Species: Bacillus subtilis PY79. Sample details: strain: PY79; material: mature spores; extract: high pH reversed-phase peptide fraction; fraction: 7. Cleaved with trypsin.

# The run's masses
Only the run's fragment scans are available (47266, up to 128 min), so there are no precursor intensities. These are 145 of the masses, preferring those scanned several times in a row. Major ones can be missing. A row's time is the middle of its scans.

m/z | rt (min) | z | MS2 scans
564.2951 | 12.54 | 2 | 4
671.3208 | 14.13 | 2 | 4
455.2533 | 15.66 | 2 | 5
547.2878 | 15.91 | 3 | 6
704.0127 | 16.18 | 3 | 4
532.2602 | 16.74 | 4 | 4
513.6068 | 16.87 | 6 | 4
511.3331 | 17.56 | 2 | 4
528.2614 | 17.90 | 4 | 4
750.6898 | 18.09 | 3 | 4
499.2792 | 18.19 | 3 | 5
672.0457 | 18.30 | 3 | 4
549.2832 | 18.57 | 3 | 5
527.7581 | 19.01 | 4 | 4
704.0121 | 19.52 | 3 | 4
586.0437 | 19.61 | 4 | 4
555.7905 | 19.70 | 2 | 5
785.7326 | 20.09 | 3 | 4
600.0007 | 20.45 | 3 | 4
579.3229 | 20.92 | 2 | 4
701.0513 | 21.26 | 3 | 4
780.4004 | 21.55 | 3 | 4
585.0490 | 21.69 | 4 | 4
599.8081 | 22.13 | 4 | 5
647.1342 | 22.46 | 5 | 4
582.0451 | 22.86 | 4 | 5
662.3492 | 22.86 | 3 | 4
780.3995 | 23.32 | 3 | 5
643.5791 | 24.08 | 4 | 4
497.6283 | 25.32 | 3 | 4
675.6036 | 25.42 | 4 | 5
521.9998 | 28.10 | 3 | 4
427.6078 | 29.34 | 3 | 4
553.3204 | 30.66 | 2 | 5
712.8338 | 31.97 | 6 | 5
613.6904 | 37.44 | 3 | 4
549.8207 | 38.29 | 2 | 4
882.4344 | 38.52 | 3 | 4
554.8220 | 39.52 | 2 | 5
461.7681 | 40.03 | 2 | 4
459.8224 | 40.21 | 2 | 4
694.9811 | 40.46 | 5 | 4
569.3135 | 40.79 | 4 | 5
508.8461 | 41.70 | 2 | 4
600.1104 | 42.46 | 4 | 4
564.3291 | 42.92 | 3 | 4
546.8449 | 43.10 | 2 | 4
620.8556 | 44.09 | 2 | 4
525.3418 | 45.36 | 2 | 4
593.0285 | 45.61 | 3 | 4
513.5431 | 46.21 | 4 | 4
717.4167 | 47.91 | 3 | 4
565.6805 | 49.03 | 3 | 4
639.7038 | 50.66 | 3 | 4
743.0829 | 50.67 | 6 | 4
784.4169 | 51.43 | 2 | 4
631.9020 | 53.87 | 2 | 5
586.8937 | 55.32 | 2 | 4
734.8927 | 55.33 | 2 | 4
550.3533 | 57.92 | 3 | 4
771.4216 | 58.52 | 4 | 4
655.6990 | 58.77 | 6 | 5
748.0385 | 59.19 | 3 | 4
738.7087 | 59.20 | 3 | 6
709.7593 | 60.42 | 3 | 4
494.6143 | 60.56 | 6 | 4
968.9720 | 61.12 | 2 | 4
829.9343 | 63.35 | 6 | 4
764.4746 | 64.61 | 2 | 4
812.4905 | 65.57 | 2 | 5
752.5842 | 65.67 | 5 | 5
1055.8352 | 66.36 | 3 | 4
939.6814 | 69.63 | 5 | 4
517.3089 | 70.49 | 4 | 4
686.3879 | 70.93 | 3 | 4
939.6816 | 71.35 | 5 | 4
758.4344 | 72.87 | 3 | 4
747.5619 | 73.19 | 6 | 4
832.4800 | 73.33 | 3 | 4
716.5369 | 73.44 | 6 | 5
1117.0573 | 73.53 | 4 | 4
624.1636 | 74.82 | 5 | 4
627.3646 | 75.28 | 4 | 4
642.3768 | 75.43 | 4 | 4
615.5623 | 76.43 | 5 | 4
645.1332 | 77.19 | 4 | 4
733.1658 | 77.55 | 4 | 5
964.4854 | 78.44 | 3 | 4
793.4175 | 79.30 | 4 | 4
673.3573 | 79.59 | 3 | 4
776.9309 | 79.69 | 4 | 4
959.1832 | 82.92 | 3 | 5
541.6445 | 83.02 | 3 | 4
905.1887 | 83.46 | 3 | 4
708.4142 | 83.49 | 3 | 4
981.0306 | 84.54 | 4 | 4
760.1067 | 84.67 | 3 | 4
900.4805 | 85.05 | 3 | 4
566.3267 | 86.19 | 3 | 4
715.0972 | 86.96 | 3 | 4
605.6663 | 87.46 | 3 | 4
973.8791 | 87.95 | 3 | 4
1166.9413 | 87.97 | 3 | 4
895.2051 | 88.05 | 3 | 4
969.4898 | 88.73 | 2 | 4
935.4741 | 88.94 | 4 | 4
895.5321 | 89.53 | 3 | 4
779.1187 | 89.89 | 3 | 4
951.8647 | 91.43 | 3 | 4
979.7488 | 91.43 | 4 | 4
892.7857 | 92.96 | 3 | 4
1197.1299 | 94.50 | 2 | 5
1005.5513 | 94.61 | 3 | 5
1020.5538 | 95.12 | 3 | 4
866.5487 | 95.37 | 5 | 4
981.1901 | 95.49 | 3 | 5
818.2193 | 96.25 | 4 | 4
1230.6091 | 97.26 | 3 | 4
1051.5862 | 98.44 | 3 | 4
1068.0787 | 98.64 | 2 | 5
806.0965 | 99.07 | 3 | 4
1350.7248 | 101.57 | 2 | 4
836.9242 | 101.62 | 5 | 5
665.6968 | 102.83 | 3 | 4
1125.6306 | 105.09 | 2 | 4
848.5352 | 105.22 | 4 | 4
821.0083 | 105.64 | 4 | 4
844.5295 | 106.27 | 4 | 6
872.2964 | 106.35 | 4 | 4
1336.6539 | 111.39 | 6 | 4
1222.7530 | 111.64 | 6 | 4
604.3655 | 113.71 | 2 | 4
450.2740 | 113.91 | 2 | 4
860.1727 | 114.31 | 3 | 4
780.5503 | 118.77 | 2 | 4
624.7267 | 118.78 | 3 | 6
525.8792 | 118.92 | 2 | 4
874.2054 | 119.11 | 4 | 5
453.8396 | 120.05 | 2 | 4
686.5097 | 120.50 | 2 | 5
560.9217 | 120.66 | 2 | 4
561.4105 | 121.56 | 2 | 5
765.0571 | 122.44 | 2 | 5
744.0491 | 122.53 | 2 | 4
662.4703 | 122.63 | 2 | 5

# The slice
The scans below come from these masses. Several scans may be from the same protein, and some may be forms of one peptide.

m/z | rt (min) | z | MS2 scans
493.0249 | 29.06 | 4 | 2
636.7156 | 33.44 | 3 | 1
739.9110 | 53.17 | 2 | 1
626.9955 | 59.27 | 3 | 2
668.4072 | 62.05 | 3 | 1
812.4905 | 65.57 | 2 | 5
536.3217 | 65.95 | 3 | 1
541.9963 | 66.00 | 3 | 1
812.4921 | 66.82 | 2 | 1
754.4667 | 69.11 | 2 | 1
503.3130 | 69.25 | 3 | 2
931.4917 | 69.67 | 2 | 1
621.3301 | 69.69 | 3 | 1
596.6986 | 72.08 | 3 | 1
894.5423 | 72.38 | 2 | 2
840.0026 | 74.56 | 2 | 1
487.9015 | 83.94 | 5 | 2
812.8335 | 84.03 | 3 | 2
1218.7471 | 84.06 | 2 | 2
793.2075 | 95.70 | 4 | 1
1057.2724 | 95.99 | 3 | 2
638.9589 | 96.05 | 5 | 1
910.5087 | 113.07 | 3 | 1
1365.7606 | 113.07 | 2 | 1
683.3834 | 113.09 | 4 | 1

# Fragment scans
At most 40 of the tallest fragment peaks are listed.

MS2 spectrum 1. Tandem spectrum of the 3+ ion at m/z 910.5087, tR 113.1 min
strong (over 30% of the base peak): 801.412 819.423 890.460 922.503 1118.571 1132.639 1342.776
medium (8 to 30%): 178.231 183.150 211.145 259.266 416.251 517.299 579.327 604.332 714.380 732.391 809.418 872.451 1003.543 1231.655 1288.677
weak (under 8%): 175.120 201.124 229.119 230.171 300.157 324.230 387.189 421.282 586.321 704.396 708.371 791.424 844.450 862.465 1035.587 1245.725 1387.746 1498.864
Ion assignments: 175.12 [y1]; 579.33 [y5]; 708.37 [y6]; 809.42 [y7]; 922.50 [y8]; 1035.59 [y9]; 1132.64 [y10]; 1245.73 [y11]; 1342.78 [y12]; 1498.86 [y14]; 416.25 [b1]; 517.30 [b2]; 604.33 [b3]; 732.39 [b4]; 819.42 [b5]; 890.46 [b6]; 1003.54 [b7]; 1118.57 [b8]; 1231.66 [b9]; 1288.68 [b10]; 1387.75 [b11]; 586.32 [b3-H2O]; 714.38 [b4-H2O]; 801.41 [b5-H2O]; 872.45 [b6-H2O]; 704.40 [a4]; 791.42 [a5]; 862.47 [a6]; 183.15 [internal PL-CO]; 201.12 [internal LD-CO]; 211.15 [internal PL]; 229.12 [internal LD]; 300.16 [internal ALD]; 324.23 [internal LPI]; 387.19 [internal SALD]; 421.28 [internal PLPI]; 230.17 [tag ion]
Peptide call: [+229.1629]-WTSQSALDLGVPLPIITESVFAR (99%)
Source protein: 6-phosphogluconate dehydrogenase, NADP(+)-dependent, decarboxylating (gndA, P80859)

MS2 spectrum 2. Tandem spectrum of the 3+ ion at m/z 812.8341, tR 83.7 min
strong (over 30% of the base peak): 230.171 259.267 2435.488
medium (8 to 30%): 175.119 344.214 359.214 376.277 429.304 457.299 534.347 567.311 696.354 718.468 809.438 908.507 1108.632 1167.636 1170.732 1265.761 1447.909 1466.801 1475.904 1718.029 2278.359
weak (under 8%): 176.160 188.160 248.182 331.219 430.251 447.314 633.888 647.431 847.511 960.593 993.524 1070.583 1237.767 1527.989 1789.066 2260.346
Ion assignments: 376.28 [y1]; 447.31 [y2]; 534.35 [y3]; 647.43 [y4]; 718.47 [y5]; 847.51 [y6]; 960.59 [y7]; 1170.73 [y9]; 1527.99 [y10]; 359.21 [b1]; 430.25 [b2]; 567.31 [b3]; 696.35 [b4]; 809.44 [b5]; 908.51 [b6]; 1265.76 [b7]; 1475.90 [b9]; 1718.03 [b11]; 1789.07 [b12]; 429.30 [y2-H2O]; 331.22 [a1]; 1237.77 [a7]; 1447.91 [a9]; 2435.49 [prec]; 230.17 [tag ion]
Peptide call: [+229.1629]-EAHELVK[+229.1629]PILEAISAK[+229.1629] via the M+1 peak (99%)
Source protein: 6-phosphogluconate dehydrogenase, NADP(+)-dependent, decarboxylating (gndA, P80859)

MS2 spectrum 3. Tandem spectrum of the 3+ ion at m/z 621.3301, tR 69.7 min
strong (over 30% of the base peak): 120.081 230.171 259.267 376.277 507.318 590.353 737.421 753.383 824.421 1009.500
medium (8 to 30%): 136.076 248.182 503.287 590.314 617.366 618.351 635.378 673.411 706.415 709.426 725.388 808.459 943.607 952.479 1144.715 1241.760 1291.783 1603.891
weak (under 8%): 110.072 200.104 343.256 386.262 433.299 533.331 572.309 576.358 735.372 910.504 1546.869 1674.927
Ion assignments: 376.28 [y1]; 507.32 [y2]; 635.38 [y3]; 706.42 [y4]; 910.50 [y6]; 343.26 [b1]; 503.29 [b2]; 590.31 [b3]; 753.38 [b4]; 824.42 [b5]; 952.48 [b6]; 1009.50 [b7]; 617.37 [y3-H2O]; 618.35 [y3-NH3]; 572.31 [b3-H2O]; 735.37 [b4-H2O]; 725.39 [a4]; 200.10 [internal AQ]; 120.08 [F immonium]; 136.08 [Y immonium]; 230.17 [tag ion]
Peptide call: [+229.1629]-IC[+57.0215]SYAQGFAQMK[+229.1629] (99%)
Source protein: 6-phosphogluconate dehydrogenase, NADP(+)-dependent, decarboxylating (gndA, P80859)

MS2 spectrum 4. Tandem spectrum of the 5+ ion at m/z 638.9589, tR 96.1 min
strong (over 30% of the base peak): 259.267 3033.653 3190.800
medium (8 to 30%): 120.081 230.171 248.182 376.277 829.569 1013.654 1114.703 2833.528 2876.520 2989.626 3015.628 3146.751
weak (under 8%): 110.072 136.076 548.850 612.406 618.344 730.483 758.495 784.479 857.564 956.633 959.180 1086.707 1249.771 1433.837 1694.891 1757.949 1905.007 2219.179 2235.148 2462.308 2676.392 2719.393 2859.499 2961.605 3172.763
Ion assignments: 376.28 [y1]; 730.48 [y4]; 1433.84 [y10]; 2235.15 [y17]; 758.50 [b3]; 857.56 [b4]; 956.63 [b5]; 1013.65 [b6]; 1114.70 [b7]; 1757.95 [b12]; 1905.01 [b13]; 2219.18 [b16]; 612.41 [y3-NH3]; 548.85 [b7-H2O++]; 829.57 [a4]; 1086.71 [a7]; 3190.80 [prec]; 120.08 [F immonium]; 136.08 [Y immonium]; 230.17 [tag ion]
Peptide call: [+229.1629]-GK[+229.1629]NVVGTYSIEEFVQSLETPRK[+229.1629], carrying a sodium ion in place of a proton (+21.982 Da) at an undetermined site (40%)
Source protein: 6-phosphogluconate dehydrogenase, NADP(+)-dependent, decarboxylating (gndA, P80859), if the peptide is right

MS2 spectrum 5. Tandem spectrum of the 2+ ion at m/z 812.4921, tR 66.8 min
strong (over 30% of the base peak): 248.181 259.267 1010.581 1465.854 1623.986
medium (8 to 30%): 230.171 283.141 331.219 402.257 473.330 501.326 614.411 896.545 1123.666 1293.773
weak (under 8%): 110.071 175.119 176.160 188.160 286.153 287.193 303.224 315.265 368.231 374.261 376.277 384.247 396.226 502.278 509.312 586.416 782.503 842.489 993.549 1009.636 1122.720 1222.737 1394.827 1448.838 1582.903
Ion assignments: 175.12 [y1]; 502.28 [y4]; 842.49 [y7]; 1010.58 [y9]; 1123.67 [y10]; 1222.74 [y11]; 1293.77 [y12]; 331.22 [b1]; 402.26 [b2]; 501.33 [b3]; 614.41 [b4]; 782.50 [b6]; 896.55 [b7]; 1009.64 [b8]; 1122.72 [b9]; 286.15 [y2-NH3]; 993.55 [y9-NH3]; 384.25 [b2-H2O]; 303.22 [a1]; 374.26 [a2]; 473.33 [a3]; 586.42 [a4]; 1623.99 [prec]; 283.14 [internal PAN]; 396.23 [internal LPAN]; 509.31 [internal PANLI]; 230.17 [tag ion]
Peptide call: [+229.1629]-TAVLPANLIQAQR (99%)
Source protein: 6-phosphogluconate dehydrogenase, NADP(+)-dependent, decarboxylating (gndA, P80859)

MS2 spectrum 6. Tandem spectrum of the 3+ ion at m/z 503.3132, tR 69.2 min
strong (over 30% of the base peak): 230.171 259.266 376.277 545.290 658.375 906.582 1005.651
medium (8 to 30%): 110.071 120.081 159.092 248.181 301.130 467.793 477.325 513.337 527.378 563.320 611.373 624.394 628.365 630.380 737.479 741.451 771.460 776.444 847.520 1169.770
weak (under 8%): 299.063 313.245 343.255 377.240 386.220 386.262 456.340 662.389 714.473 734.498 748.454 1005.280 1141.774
Ion assignments: 376.28 [y1]; 477.33 [y2]; 624.39 [y3]; 737.48 [y4]; 545.29 [b3]; 658.38 [b4]; 771.46 [b5]; 630.38 [a4]; 120.08 [F immonium]; 230.17 [tag ion]
Peptide call: [+229.1629]-NSNIIIFTK[+229.1629] (99%)
Source protein: Uncharacterized protein YyaB (yyaB, P37523)

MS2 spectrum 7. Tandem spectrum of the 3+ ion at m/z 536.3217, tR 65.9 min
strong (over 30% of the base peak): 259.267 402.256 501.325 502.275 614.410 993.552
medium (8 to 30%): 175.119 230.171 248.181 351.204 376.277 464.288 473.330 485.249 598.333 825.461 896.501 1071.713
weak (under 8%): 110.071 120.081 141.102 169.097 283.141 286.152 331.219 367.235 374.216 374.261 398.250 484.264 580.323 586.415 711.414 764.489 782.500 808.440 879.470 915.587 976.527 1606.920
Ion assignments: 175.12 [y1]; 374.22 [y3]; 502.28 [y4]; 825.46 [y7]; 896.50 [y8]; 993.55 [y9]; 331.22 [b1]; 402.26 [b2]; 501.33 [b3]; 614.41 [b4]; 782.50 [b6]; 286.15 [y2-NH3]; 484.26 [y4-H2O]; 485.25 [y4-NH3]; 598.33 [y5-NH3]; 711.41 [y6-NH3]; 808.44 [y7-NH3]; 879.47 [y8-NH3]; 976.53 [y9-NH3]; 764.49 [b6-H2O]; 374.26 [a2]; 473.33 [a3]; 586.42 [a4]; 141.10 [internal PA-CO]; 169.10 [internal PA]; 230.17 [tag ion]
Peptide call: [+229.1629]-TAVLPAN[-17.0265]LIQAQR (30%); else [+229.1629]-TAVLPANLIQ[-17.0265]AQR (10%)
Same sequence; the site is what is uncertain.
Source protein: 6-phosphogluconate dehydrogenase, NADP(+)-dependent, decarboxylating (gndA, P80859), if the peptide is right

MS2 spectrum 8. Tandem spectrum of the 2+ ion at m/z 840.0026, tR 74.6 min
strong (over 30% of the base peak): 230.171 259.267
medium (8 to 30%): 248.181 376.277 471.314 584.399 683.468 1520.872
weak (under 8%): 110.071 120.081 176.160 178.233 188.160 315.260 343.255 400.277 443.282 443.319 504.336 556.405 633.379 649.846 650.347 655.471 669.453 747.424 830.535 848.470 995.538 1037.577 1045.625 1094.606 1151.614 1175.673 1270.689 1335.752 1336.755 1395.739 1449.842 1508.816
Ion assignments: 376.28 [y1]; 504.34 [y2]; 633.38 [y3]; 747.42 [y4]; 848.47 [y5]; 995.54 [y6]; 1094.61 [y7]; 1335.75 [y10]; 343.26 [b1]; 400.28 [b2]; 471.31 [b3]; 584.40 [b4]; 683.47 [b5]; 830.54 [b6]; 1045.63 [b8]; 315.26 [a1]; 443.32 [a3]; 556.41 [a4]; 655.47 [a5]; 120.08 [F immonium]; 230.17 [tag ion]; 1336.76 [y10 iso1]
Peptide call: [+229.1629]-LGALVFTNEQK[+229.1629] via the M+1 peak (99%)
Source protein: Dephospho-CoA kinase (coaE, O34932)

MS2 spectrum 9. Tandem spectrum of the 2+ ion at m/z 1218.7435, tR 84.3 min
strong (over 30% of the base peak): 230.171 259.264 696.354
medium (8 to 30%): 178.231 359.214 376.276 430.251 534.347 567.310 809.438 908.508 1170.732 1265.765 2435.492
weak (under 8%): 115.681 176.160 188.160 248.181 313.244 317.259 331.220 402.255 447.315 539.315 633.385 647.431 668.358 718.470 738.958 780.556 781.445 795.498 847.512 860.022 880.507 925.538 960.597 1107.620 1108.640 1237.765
Ion assignments: 376.28 [y1]; 447.32 [y2]; 534.35 [y3]; 647.43 [y4]; 718.47 [y5]; 847.51 [y6]; 960.60 [y7]; 1170.73 [y9]; 359.21 [b1]; 430.25 [b2]; 567.31 [b3]; 696.35 [b4]; 809.44 [b5]; 908.51 [b6]; 1265.77 [b7]; 331.22 [a1]; 402.26 [a2]; 539.32 [a3]; 668.36 [a4]; 781.45 [a5]; 880.51 [a6]; 1237.77 [a7]; 2435.49 [prec]; 230.17 [tag ion]
Peptide call: [+229.1629]-EAHELVK[+229.1629]PILEAISAK[+229.1629] via the M+1 peak (99%)
Source protein: 6-phosphogluconate dehydrogenase, NADP(+)-dependent, decarboxylating (gndA, P80859)

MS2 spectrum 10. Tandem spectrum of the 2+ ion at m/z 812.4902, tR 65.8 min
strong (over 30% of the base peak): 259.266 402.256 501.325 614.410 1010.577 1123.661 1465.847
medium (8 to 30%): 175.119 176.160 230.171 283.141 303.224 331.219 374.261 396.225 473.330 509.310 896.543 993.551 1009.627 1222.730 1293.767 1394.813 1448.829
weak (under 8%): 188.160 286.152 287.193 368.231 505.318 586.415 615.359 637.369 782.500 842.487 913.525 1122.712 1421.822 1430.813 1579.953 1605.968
Same precursor as scan 5. The peaks in common include scan 5's b8, b9, y1, y7, y9, y10, y11 and y12.
Ion assignments: 175.12 [y1]; 615.36 [y5]; 842.49 [y7]; 913.53 [y8]; 1010.58 [y9]; 1123.66 [y10]; 1222.73 [y11]; 1293.77 [y12]; 331.22 [b1]; 402.26 [b2]; 501.33 [b3]; 614.41 [b4]; 782.50 [b6]; 896.54 [b7]; 1009.63 [b8]; 1122.71 [b9]; 286.15 [y2-NH3]; 993.55 [y9-NH3]; 303.22 [a1]; 374.26 [a2]; 473.33 [a3]; 586.42 [a4]; 283.14 [internal PAN]; 396.23 [internal LPAN]; 509.31 [internal PANLI]; 637.37 [internal PANLIQ]; 230.17 [tag ion]
Peptide call: [+229.1629]-TAVLPANLIQAQR (99%)
Source protein: 6-phosphogluconate dehydrogenase, NADP(+)-dependent, decarboxylating (gndA, P80859)

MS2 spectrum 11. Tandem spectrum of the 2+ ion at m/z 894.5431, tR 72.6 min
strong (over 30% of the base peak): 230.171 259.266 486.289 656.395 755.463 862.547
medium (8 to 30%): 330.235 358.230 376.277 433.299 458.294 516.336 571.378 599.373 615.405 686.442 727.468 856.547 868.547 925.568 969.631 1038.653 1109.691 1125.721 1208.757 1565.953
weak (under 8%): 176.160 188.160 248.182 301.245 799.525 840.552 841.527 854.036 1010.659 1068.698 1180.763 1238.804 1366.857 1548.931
Ion assignments: 376.28 [y1]; 433.30 [y2]; 358.23 [b1]; 486.29 [b2]; 599.37 [b3]; 656.40 [b4]; 755.46 [b5]; 868.55 [b6]; 925.57 [b7]; 1038.65 [b8]; 1109.69 [b9]; 1208.76 [b10]; 516.34 [y3-CH4SO]; 615.41 [y4-CH4SO]; 686.44 [y5-CH4SO]; 799.53 [y6-CH4SO]; 856.55 [y7-CH4SO]; 969.63 [y8-CH4SO]; 1068.70 [y9-CH4SO]; 1125.72 [y10-CH4SO]; 1238.80 [y11-CH4SO]; 330.24 [a1]; 458.29 [a2]; 571.38 [a3]; 727.47 [a5]; 840.55 [a6]; 1010.66 [a8]; 1180.76 [a10]; 862.55 [prec-CH4SO++]; 230.17 [tag ion]
Peptide call: [+229.1629]-QQIGVIGLAVM[+15.9949]GK[+229.1629] (99%)
Source protein: 6-phosphogluconate dehydrogenase, NADP(+)-dependent, decarboxylating (gndA, P80859)

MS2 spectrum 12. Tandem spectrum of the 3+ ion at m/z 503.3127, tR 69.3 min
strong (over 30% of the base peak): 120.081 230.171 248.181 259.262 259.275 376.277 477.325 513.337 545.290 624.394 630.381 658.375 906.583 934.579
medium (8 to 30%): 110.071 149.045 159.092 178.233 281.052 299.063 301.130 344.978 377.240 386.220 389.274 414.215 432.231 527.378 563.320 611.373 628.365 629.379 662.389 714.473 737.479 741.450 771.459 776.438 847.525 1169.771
Same precursor as scan 6 and at about the same time. Shared peaks include that scan's b3, b4, b5, y1, y2, y3 and y4.
Ion assignments: 376.28 [y1]; 477.33 [y2]; 624.39 [y3]; 737.48 [y4]; 545.29 [b3]; 658.38 [b4]; 771.46 [b5]; 630.38 [a4]; 120.08 [F immonium]; 230.17 [tag ion]
Peptide call: [+229.1629]-NSNIIIFTK[+229.1629] (99%)
Source protein: Uncharacterized protein YyaB (yyaB, P37523)

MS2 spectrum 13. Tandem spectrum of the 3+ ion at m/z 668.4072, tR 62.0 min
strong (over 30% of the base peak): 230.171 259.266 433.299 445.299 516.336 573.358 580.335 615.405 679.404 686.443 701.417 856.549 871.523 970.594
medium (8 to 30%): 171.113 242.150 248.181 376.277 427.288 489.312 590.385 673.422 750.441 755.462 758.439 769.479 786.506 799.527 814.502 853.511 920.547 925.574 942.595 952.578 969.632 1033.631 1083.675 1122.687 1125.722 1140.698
Compared with scan 11, the neutral mass is about 215.13 Da heavier. Shared peaks include that scan's y1 and y2. Shifted by that mass: scan 11's b1 to 573.36 (b3 here), b2 to 701.42 (b4 here), b3 to 814.50 (b5 here), b4 to 871.52 (b6 here), b5 to 970.59 (b7 here).
Ion assignments: 376.28 [y1]; 433.30 [y2]; 580.34 [y3]; 679.40 [y4]; 750.44 [y5]; 920.55 [y7]; 1033.63 [y8]; 445.30 [b2]; 573.36 [b3]; 701.42 [b4]; 814.50 [b5]; 871.52 [b6]; 970.59 [b7]; 1083.68 [b8]; 1140.70 [b9]; 516.34 [y3-CH4SO]; 615.41 [y4-CH4SO]; 686.44 [y5-CH4SO]; 799.53 [y6-CH4SO]; 856.55 [y7-CH4SO]; 969.63 [y8-CH4SO]; 1125.72 [y10-CH4SO]; 427.29 [b2-H2O]; 853.51 [b6-H2O]; 952.58 [b7-H2O]; 1122.69 [b9-H2O]; 673.42 [a4]; 786.51 [a5]; 942.60 [a7]; 171.11 [internal IG]; 242.15 [internal QI]; 230.17 [tag ion]
Peptide call: SK[+229.1629]QQIGVIGLAVM[+15.9949]GK[+229.1629] (99%)
Source protein: 6-phosphogluconate dehydrogenase, NADP(+)-dependent, decarboxylating (gndA, P80859)

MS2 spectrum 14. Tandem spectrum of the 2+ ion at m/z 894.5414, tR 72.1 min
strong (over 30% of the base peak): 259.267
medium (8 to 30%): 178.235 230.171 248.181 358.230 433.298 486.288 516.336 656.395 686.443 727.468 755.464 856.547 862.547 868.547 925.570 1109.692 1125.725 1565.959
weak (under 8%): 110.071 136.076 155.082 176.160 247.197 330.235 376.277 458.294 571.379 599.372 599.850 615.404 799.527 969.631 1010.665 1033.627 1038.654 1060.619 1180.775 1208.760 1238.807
Same precursor as scan 11. Shared peaks include that scan's b5, b6, b7, b8, b9, b10, y1 and y2.
Ion assignments: 376.28 [y1]; 433.30 [y2]; 1033.63 [y8]; 358.23 [b1]; 486.29 [b2]; 599.37 [b3]; 656.40 [b4]; 755.46 [b5]; 868.55 [b6]; 925.57 [b7]; 1038.65 [b8]; 1109.69 [b9]; 1208.76 [b10]; 516.34 [y3-CH4SO]; 615.40 [y4-CH4SO]; 686.44 [y5-CH4SO]; 799.53 [y6-CH4SO]; 856.55 [y7-CH4SO]; 969.63 [y8-CH4SO]; 1125.73 [y10-CH4SO]; 1238.81 [y11-CH4SO]; 330.24 [a1]; 458.29 [a2]; 571.38 [a3]; 727.47 [a5]; 1010.67 [a8]; 862.55 [prec-CH4SO++]; 230.17 [tag ion]
Peptide call: [+229.1629]-QQIGVIGLAVM[+15.9949]GK[+229.1629] (99%)
Source protein: 6-phosphogluconate dehydrogenase, NADP(+)-dependent, decarboxylating (gndA, P80859)

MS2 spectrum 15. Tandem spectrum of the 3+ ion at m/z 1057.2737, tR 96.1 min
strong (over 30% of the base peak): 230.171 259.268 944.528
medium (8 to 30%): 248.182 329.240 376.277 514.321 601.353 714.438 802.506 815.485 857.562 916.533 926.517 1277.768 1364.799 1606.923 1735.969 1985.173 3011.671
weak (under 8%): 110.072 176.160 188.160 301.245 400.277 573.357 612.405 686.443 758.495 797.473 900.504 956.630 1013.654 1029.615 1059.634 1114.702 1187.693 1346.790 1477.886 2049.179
Ion assignments: 376.28 [y1]; 1059.63 [y7]; 1187.69 [y8]; 758.50 [b3]; 857.56 [b4]; 956.63 [b5]; 1013.65 [b6]; 1114.70 [b7]; 1277.77 [b8]; 1364.80 [b9]; 1477.89 [b10]; 1606.92 [b11]; 1735.97 [b12]; 612.41 [y3-NH3]; 1346.79 [b9-H2O]; 230.17 [tag ion]
Peptide call: [+229.1629]-GK[+229.1629]NVVGTYSIEEFVQSLETPRK[+229.1629] via the M+1 peak (99%)
Source protein: 6-phosphogluconate dehydrogenase, NADP(+)-dependent, decarboxylating (gndA, P80859)

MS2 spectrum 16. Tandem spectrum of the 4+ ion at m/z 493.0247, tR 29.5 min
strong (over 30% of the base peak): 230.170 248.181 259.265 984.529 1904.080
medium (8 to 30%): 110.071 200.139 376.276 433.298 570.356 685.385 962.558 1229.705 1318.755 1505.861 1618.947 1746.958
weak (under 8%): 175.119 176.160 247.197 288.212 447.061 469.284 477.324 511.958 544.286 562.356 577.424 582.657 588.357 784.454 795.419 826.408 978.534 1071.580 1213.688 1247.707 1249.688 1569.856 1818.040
Ion assignments: no assignments
Peptide call: unassigned

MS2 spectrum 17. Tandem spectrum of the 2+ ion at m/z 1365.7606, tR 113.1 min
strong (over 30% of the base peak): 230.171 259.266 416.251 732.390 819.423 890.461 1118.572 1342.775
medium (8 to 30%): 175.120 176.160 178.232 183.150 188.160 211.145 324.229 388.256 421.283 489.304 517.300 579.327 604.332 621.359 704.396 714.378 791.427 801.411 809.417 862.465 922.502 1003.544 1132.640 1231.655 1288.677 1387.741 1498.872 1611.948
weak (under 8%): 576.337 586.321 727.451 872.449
Ion assignments: 175.12 [y1]; 579.33 [y5]; 809.42 [y7]; 922.50 [y8]; 1132.64 [y10]; 1342.78 [y12]; 1498.87 [y14]; 1611.95 [y15]; 416.25 [b1]; 517.30 [b2]; 604.33 [b3]; 732.39 [b4]; 819.42 [b5]; 890.46 [b6]; 1003.54 [b7]; 1118.57 [b8]; 1231.66 [b9]; 1288.68 [b10]; 1387.74 [b11]; 586.32 [b3-H2O]; 714.38 [b4-H2O]; 801.41 [b5-H2O]; 872.45 [b6-H2O]; 388.26 [a1]; 489.30 [a2]; 576.34 [a3]; 704.40 [a4]; 791.43 [a5]; 862.47 [a6]; 183.15 [internal PL-CO]; 211.15 [internal PL]; 324.23 [internal LPI]; 421.28 [internal PLPI]; 230.17 [tag ion]
Peptide call: [+229.1629]-WTSQSALDLGVPLPIITESVFAR via the M+1 peak (99%)
Source protein: 6-phosphogluconate dehydrogenase, NADP(+)-dependent, decarboxylating (gndA, P80859)

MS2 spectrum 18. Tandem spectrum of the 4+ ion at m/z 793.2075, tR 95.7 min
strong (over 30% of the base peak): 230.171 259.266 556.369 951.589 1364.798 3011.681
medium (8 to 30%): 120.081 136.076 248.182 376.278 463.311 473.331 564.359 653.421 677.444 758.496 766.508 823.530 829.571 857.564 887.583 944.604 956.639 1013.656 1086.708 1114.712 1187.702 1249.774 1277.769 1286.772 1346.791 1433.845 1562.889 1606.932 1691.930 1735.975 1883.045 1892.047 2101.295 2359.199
Ion assignments: 376.28 [y1]; 1187.70 [y8]; 1286.77 [y9]; 1433.85 [y10]; 1562.89 [y11]; 1691.93 [y12]; 1892.05 [y14]; 758.50 [b3]; 857.56 [b4]; 956.64 [b5]; 1013.66 [b6]; 1114.71 [b7]; 1277.77 [b8]; 1364.80 [b9]; 1606.93 [b11]; 1735.98 [b12]; 1883.05 [b13]; 1346.79 [b9-H2O]; 829.57 [a4]; 1086.71 [a7]; 1249.77 [a8]; 120.08 [F immonium]; 136.08 [Y immonium]; 230.17 [tag ion]
Peptide call: [+229.1629]-GK[+229.1629]NVVGTYSIEEFVQSLETPRK[+229.1629] via the M+1 peak (98%)
Source protein: 6-phosphogluconate dehydrogenase, NADP(+)-dependent, decarboxylating (gndA, P80859)

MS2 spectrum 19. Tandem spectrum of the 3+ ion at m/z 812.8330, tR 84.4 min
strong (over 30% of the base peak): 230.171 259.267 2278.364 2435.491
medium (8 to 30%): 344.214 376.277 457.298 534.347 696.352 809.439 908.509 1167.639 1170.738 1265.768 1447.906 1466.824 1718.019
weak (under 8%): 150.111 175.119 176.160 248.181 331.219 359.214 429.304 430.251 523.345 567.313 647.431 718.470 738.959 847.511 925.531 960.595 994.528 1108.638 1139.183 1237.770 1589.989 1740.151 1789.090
Ion assignments: 376.28 [y1]; 534.35 [y3]; 647.43 [y4]; 718.47 [y5]; 847.51 [y6]; 960.60 [y7]; 1170.74 [y9]; 1740.15 [y12]; 359.21 [b1]; 430.25 [b2]; 567.31 [b3]; 696.35 [b4]; 809.44 [b5]; 908.51 [b6]; 1265.77 [b7]; 1718.02 [b11]; 429.30 [y2-H2O]; 331.22 [a1]; 1237.77 [a7]; 2435.49 [prec]; 230.17 [tag ion]
Peptide call: [+229.1629]-EAHELVK[+229.1629]PILEAISAK[+229.1629] via the M+1 peak (99%)
Source protein: 6-phosphogluconate dehydrogenase, NADP(+)-dependent, decarboxylating (gndA, P80859)

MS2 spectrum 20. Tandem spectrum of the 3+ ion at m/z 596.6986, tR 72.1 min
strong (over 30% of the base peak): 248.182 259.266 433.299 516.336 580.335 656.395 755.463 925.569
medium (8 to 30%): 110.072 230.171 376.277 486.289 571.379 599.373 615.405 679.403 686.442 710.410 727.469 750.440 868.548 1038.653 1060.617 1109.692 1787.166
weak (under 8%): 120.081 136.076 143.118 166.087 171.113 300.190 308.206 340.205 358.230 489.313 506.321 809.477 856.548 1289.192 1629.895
The same neutral mass as scan 11, at another charge. Shared peaks include that scan's b4, b5, b6, b7, b8, b9, y1 and y2.
Ion assignments: 376.28 [y1]; 433.30 [y2]; 580.34 [y3]; 679.40 [y4]; 340.21 [y4++]; 750.44 [y5]; 358.23 [b1]; 486.29 [b2]; 599.37 [b3]; 656.40 [b4]; 755.46 [b5]; 868.55 [b6]; 925.57 [b7]; 1038.65 [b8]; 1109.69 [b9]; 516.34 [y3-CH4SO]; 615.41 [y4-CH4SO]; 308.21 [y4-CH4SO++]; 686.44 [y5-CH4SO]; 856.55 [y7-CH4SO]; 571.38 [a3]; 727.47 [a5]; 143.12 [internal IG-CO]; 171.11 [internal IG]; 230.17 [tag ion]
Peptide call: [+229.1629]-QQIGVIGLAVM[+15.9949]GK[+229.1629] (99%)
Source protein: 6-phosphogluconate dehydrogenase, NADP(+)-dependent, decarboxylating (gndA, P80859)

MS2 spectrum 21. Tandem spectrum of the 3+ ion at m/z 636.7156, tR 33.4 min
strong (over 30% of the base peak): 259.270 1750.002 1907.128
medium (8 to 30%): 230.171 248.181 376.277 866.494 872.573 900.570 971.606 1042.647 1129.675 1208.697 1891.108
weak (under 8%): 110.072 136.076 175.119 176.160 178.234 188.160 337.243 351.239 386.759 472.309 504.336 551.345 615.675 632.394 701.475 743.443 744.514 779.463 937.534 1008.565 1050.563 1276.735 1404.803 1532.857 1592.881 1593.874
Ion assignments: 376.28 [y1]; 504.34 [y2]; 632.39 [y3]; 779.46 [y4]; 866.49 [y5]; 937.53 [y6]; 1008.57 [y7]; 701.48 [b2]; 351.24 [b2++]; 386.76 [b3++]; 900.57 [b4]; 971.61 [b5]; 1042.65 [b6]; 1129.68 [b7]; 1276.74 [b8]; 1404.80 [b9]; 1532.86 [b10]; 744.51 [a3]; 872.57 [a4]; 230.17 [tag ion]
Peptide call: [+229.1629]-NK[+229.1629]AQAASFQQK[+229.1629] (99%)
Source protein: Uroporphyrinogen-III synthase (hemD, P21248)

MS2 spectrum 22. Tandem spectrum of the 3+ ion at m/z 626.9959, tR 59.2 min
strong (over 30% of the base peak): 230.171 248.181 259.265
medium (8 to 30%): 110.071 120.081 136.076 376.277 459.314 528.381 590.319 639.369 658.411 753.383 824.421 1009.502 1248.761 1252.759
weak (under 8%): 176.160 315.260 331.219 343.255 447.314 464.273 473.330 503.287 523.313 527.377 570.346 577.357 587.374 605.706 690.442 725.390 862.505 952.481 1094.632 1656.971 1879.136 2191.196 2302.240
Ion assignments: 376.28 [y1]; 523.31 [y2]; 343.26 [b1]; 503.29 [b2]; 590.32 [b3]; 753.38 [b4]; 824.42 [b5]; 952.48 [b6]; 1009.50 [b7]; 459.31 [y2-CH4SO]; 587.37 [y3-CH4SO]; 658.41 [y4-CH4SO]; 862.51 [y6-CH4SO]; 315.26 [a1]; 725.39 [a4]; 120.08 [F immonium]; 136.08 [Y immonium]; 230.17 [tag ion]
Peptide call: [+229.1629]-IC[+57.0215]SYAQGFAQM[+15.9949]K[+229.1629] via the M+1 peak (99%)
Source protein: 6-phosphogluconate dehydrogenase, NADP(+)-dependent, decarboxylating (gndA, P80859)

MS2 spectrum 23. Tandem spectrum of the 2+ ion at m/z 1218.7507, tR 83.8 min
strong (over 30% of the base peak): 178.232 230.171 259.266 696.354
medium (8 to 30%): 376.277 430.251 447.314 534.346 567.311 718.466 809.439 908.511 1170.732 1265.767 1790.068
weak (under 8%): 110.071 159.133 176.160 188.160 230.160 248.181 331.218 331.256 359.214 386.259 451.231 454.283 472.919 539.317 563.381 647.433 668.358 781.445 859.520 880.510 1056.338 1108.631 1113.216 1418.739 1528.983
Ion assignments: 376.28 [y1]; 447.31 [y2]; 534.35 [y3]; 647.43 [y4]; 718.47 [y5]; 1170.73 [y9]; 359.21 [b1]; 430.25 [b2]; 567.31 [b3]; 696.35 [b4]; 809.44 [b5]; 908.51 [b6]; 1265.77 [b7]; 859.52 [b11++]; 331.22 [a1]; 539.32 [a3]; 668.36 [a4]; 781.45 [a5]; 880.51 [a6]; 451.23 [internal AHEL]; 110.07 [H immonium]; 230.17 [tag ion]
Peptide call: [+229.1629]-EAHELVK[+229.1629]PILEAISAK[+229.1629] via the M+1 peak (99%)
Source protein: 6-phosphogluconate dehydrogenase, NADP(+)-dependent, decarboxylating (gndA, P80859)

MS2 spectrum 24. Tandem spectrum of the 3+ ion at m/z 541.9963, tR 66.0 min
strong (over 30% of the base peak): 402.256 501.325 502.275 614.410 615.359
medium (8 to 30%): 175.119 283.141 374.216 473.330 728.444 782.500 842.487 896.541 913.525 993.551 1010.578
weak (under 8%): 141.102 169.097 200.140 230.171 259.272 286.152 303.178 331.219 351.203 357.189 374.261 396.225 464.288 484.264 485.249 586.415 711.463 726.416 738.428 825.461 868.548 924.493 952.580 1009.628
The same neutral mass as scan 10, at another charge and at about the same time. Recurring here: scan 10's b6, b7, b8, y1, y5, y7, y8 and y9.
Ion assignments: 175.12 [y1]; 303.18 [y2]; 374.22 [y3]; 502.28 [y4]; 615.36 [y5]; 728.44 [y6]; 842.49 [y7]; 913.53 [y8]; 1010.58 [y9]; 331.22 [b1]; 402.26 [b2]; 501.33 [b3]; 614.41 [b4]; 711.46 [b5]; 782.50 [b6]; 896.54 [b7]; 1009.63 [b8]; 286.15 [y2-NH3]; 357.19 [y3-NH3]; 484.26 [y4-H2O]; 485.25 [y4-NH3]; 825.46 [y7-NH3]; 993.55 [y9-NH3]; 374.26 [a2]; 473.33 [a3]; 586.42 [a4]; 868.55 [a7]; 141.10 [internal PA-CO]; 169.10 [internal PA]; 283.14 [internal PAN]; 396.23 [internal LPAN]; 230.17 [tag ion]
Peptide call: [+229.1629]-TAVLPANLIQAQR (99%)
Source protein: 6-phosphogluconate dehydrogenase, NADP(+)-dependent, decarboxylating (gndA, P80859)

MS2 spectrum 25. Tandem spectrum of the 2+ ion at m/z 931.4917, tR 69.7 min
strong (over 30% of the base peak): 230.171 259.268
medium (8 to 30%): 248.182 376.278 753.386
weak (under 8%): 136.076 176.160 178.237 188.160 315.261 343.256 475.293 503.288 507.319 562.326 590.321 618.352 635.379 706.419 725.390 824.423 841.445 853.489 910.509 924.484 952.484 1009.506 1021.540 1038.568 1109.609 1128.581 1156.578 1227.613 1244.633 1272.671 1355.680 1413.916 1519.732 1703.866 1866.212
The same neutral mass as scan 3, at another charge and at about the same time. The peaks in common include that scan's b5, b6, b7, y1, y2, y3, y4 and y6.
Ion assignments: 376.28 [y1]; 507.32 [y2]; 635.38 [y3]; 706.42 [y4]; 853.49 [y5]; 910.51 [y6]; 1038.57 [y7]; 1109.61 [y8]; 1272.67 [y9]; 1519.73 [y11]; 343.26 [b1]; 503.29 [b2]; 590.32 [b3]; 753.39 [b4]; 824.42 [b5]; 952.48 [b6]; 1009.51 [b7]; 1156.58 [b8]; 1227.61 [b9]; 1355.68 [b10]; 618.35 [y3-NH3]; 1021.54 [y7-NH3]; 315.26 [a1]; 475.29 [a2]; 562.33 [a3]; 725.39 [a4]; 924.48 [a6]; 1128.58 [a8]; 136.08 [Y immonium]; 230.17 [tag ion]
Peptide call: [+229.1629]-IC[+57.0215]SYAQGFAQMK[+229.1629] (99%)
Source protein: 6-phosphogluconate dehydrogenase, NADP(+)-dependent, decarboxylating (gndA, P80859)

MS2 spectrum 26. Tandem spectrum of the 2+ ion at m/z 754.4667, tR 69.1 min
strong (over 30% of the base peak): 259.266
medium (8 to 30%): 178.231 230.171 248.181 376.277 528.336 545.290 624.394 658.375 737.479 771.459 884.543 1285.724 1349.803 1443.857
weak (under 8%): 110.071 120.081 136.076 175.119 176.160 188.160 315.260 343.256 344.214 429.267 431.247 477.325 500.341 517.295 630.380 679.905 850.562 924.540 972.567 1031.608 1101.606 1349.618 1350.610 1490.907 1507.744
The same neutral mass as scan 6, in a different charge state and at about the same time. Shared peaks include that scan's b3, b4, b5, y1, y2, y3 and y4.
Ion assignments: 376.28 [y1]; 477.33 [y2]; 624.39 [y3]; 737.48 [y4]; 850.56 [y5]; 344.21 [b1]; 431.25 [b2]; 545.29 [b3]; 658.38 [b4]; 771.46 [b5]; 884.54 [b6]; 1031.61 [b7]; 517.30 [a3]; 630.38 [a4]; 120.08 [F immonium]; 230.17 [tag ion]
Peptide call: [+229.1629]-NSNIIIFTK[+229.1629] (99%)
Source protein: Uncharacterized protein YyaB (yyaB, P37523)

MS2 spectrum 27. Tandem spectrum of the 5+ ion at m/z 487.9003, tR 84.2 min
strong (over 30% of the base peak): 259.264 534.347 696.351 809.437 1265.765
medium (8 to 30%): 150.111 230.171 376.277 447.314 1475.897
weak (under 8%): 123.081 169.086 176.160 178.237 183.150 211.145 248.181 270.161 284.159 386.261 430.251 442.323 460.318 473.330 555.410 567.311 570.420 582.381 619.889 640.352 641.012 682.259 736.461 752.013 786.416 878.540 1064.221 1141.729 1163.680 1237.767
Ion assignments: 376.28 [y1]; 447.31 [y2]; 534.35 [y3]; 430.25 [b2]; 567.31 [b3]; 284.16 [b3++]; 696.35 [b4]; 809.44 [b5]; 1265.77 [b7]; 1475.90 [b9]; 1237.77 [a7]; 183.15 [internal PI-CO]; 211.15 [internal PI]; 570.42 [internal LVK[+229.1629]]; 230.17 [tag ion]
Peptide call: [+229.1629]-EAHELVK[+229.1629]PILEAISAK[+229.1629] (99%)
Source protein: 6-phosphogluconate dehydrogenase, NADP(+)-dependent, decarboxylating (gndA, P80859)

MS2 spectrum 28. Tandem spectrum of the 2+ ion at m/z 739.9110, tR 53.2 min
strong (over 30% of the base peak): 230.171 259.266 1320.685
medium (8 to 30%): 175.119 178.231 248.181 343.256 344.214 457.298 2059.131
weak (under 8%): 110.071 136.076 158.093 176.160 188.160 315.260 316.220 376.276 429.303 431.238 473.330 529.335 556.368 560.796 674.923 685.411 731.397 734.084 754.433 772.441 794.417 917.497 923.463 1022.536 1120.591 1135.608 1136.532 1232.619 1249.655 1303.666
Ion assignments: 175.12 [y1]; 794.42 [y7]; 923.46 [y8]; 1022.54 [y9]; 1135.61 [y10]; 344.21 [b1]; 457.30 [b2]; 556.37 [b3]; 685.41 [b4]; 772.44 [b5]; 1120.59 [b8]; 158.09 [y1-NH3]; 754.43 [b5-H2O]; 917.50 [b6-H2O]; 316.22 [a1]; 429.30 [a2]; 731.40 [prec-NH3++]; 136.08 [Y immonium]; 230.17 [tag ion]
Peptide call: [+229.1629]-NIVESYQGALR (99%)
Source protein: 6-phosphogluconate dehydrogenase, NADP(+)-dependent, decarboxylating (gndA, P80859)

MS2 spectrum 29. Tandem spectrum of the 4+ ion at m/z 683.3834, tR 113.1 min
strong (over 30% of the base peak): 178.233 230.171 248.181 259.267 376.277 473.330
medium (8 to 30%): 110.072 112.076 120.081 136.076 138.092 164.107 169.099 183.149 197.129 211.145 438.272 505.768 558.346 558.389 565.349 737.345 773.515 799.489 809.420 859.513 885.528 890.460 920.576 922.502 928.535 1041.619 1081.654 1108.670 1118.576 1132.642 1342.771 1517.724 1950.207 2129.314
Ion assignments: 809.42 [y7]; 922.50 [y8]; 1132.64 [y10]; 1342.77 [y12]; 890.46 [b6]; 1118.58 [b8]; 120.08 [F immonium]; 230.17 [tag ion]
Peptide call: [+229.1629]-WTSQSALDLGVPLPIITESVFAR via the M+1 peak (90%)
Source protein: 6-phosphogluconate dehydrogenase, NADP(+)-dependent, decarboxylating (gndA, P80859)

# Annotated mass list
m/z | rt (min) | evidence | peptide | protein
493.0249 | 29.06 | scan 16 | unknown | -
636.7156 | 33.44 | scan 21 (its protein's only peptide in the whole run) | [+229.1629]-NK[+229.1629]AQAASFQQK[+229.1629] | hemD (rests on one peptide)
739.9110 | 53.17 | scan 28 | [+229.1629]-NIVESYQGALR | gndA
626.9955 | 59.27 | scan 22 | [+229.1629]-IC[+57.0215]SYAQGFAQM[+15.9949]K[+229.1629] via the M+1 peak | gndA
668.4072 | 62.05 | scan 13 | SK[+229.1629]QQIGVIGLAVM[+15.9949]GK[+229.1629] | gndA
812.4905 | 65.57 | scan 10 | [+229.1629]-TAVLPANLIQAQR | gndA
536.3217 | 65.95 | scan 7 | [+229.1629]-TAVLPAN[-17.0265]LIQAQR (only a guess) | gndA, if the peptide is right
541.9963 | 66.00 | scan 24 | [+229.1629]-TAVLPANLIQAQR | gndA
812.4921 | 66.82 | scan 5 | [+229.1629]-TAVLPANLIQAQR | gndA
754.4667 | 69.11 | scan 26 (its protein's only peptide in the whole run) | [+229.1629]-NSNIIIFTK[+229.1629] | yyaB (rests on one peptide)
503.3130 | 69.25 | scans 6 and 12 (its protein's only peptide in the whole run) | [+229.1629]-NSNIIIFTK[+229.1629] | yyaB (rests on one peptide)
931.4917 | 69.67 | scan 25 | [+229.1629]-IC[+57.0215]SYAQGFAQMK[+229.1629] | gndA
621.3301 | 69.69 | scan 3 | [+229.1629]-IC[+57.0215]SYAQGFAQMK[+229.1629] | gndA
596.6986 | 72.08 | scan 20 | [+229.1629]-QQIGVIGLAVM[+15.9949]GK[+229.1629] | gndA
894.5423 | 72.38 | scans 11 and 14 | [+229.1629]-QQIGVIGLAVM[+15.9949]GK[+229.1629] | gndA
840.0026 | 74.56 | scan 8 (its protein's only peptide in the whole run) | [+229.1629]-LGALVFTNEQK[+229.1629] via the M+1 peak | coaE (rests on one peptide)
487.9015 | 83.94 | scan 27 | [+229.1629]-EAHELVK[+229.1629]PILEAISAK[+229.1629] | gndA
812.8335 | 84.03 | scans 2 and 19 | [+229.1629]-EAHELVK[+229.1629]PILEAISAK[+229.1629] via the M+1 peak | gndA
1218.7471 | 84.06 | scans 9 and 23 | [+229.1629]-EAHELVK[+229.1629]PILEAISAK[+229.1629] via the M+1 peak | gndA
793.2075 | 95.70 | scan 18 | [+229.1629]-GK[+229.1629]NVVGTYSIEEFVQSLETPRK[+229.1629] via the M+1 peak | gndA
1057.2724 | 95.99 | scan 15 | [+229.1629]-GK[+229.1629]NVVGTYSIEEFVQSLETPRK[+229.1629] via the M+1 peak | gndA
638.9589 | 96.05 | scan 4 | [+229.1629]-GK[+229.1629]NVVGTYSIEEFVQSLETPRK[+229.1629] and a sodium ion in place of a proton (+21.982 Da), position not fixed by the fragments (only a guess) | gndA, if the peptide is right
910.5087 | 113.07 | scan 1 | [+229.1629]-WTSQSALDLGVPLPIITESVFAR | gndA
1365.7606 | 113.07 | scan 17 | [+229.1629]-WTSQSALDLGVPLPIITESVFAR via the M+1 peak | gndA
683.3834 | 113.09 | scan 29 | [+229.1629]-WTSQSALDLGVPLPIITESVFAR via the M+1 peak | gndA

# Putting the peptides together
- Scans 1, 2, 3, 5, 9, 10, 11, 13, 14, 15, 17, 18, 19, 20, 22, 23, 24, 25, 27, 28 and 29: 8 peptides of 6-phosphogluconate dehydrogenase, NADP(+)-dependent, decarboxylating (gndA, P80859). These scans cover residues 2-16, 48-69, 147-162, 265-287, 331-342, 396-406 and 434-446 of its 469 residues. Scans 4 and 7 may belong here too.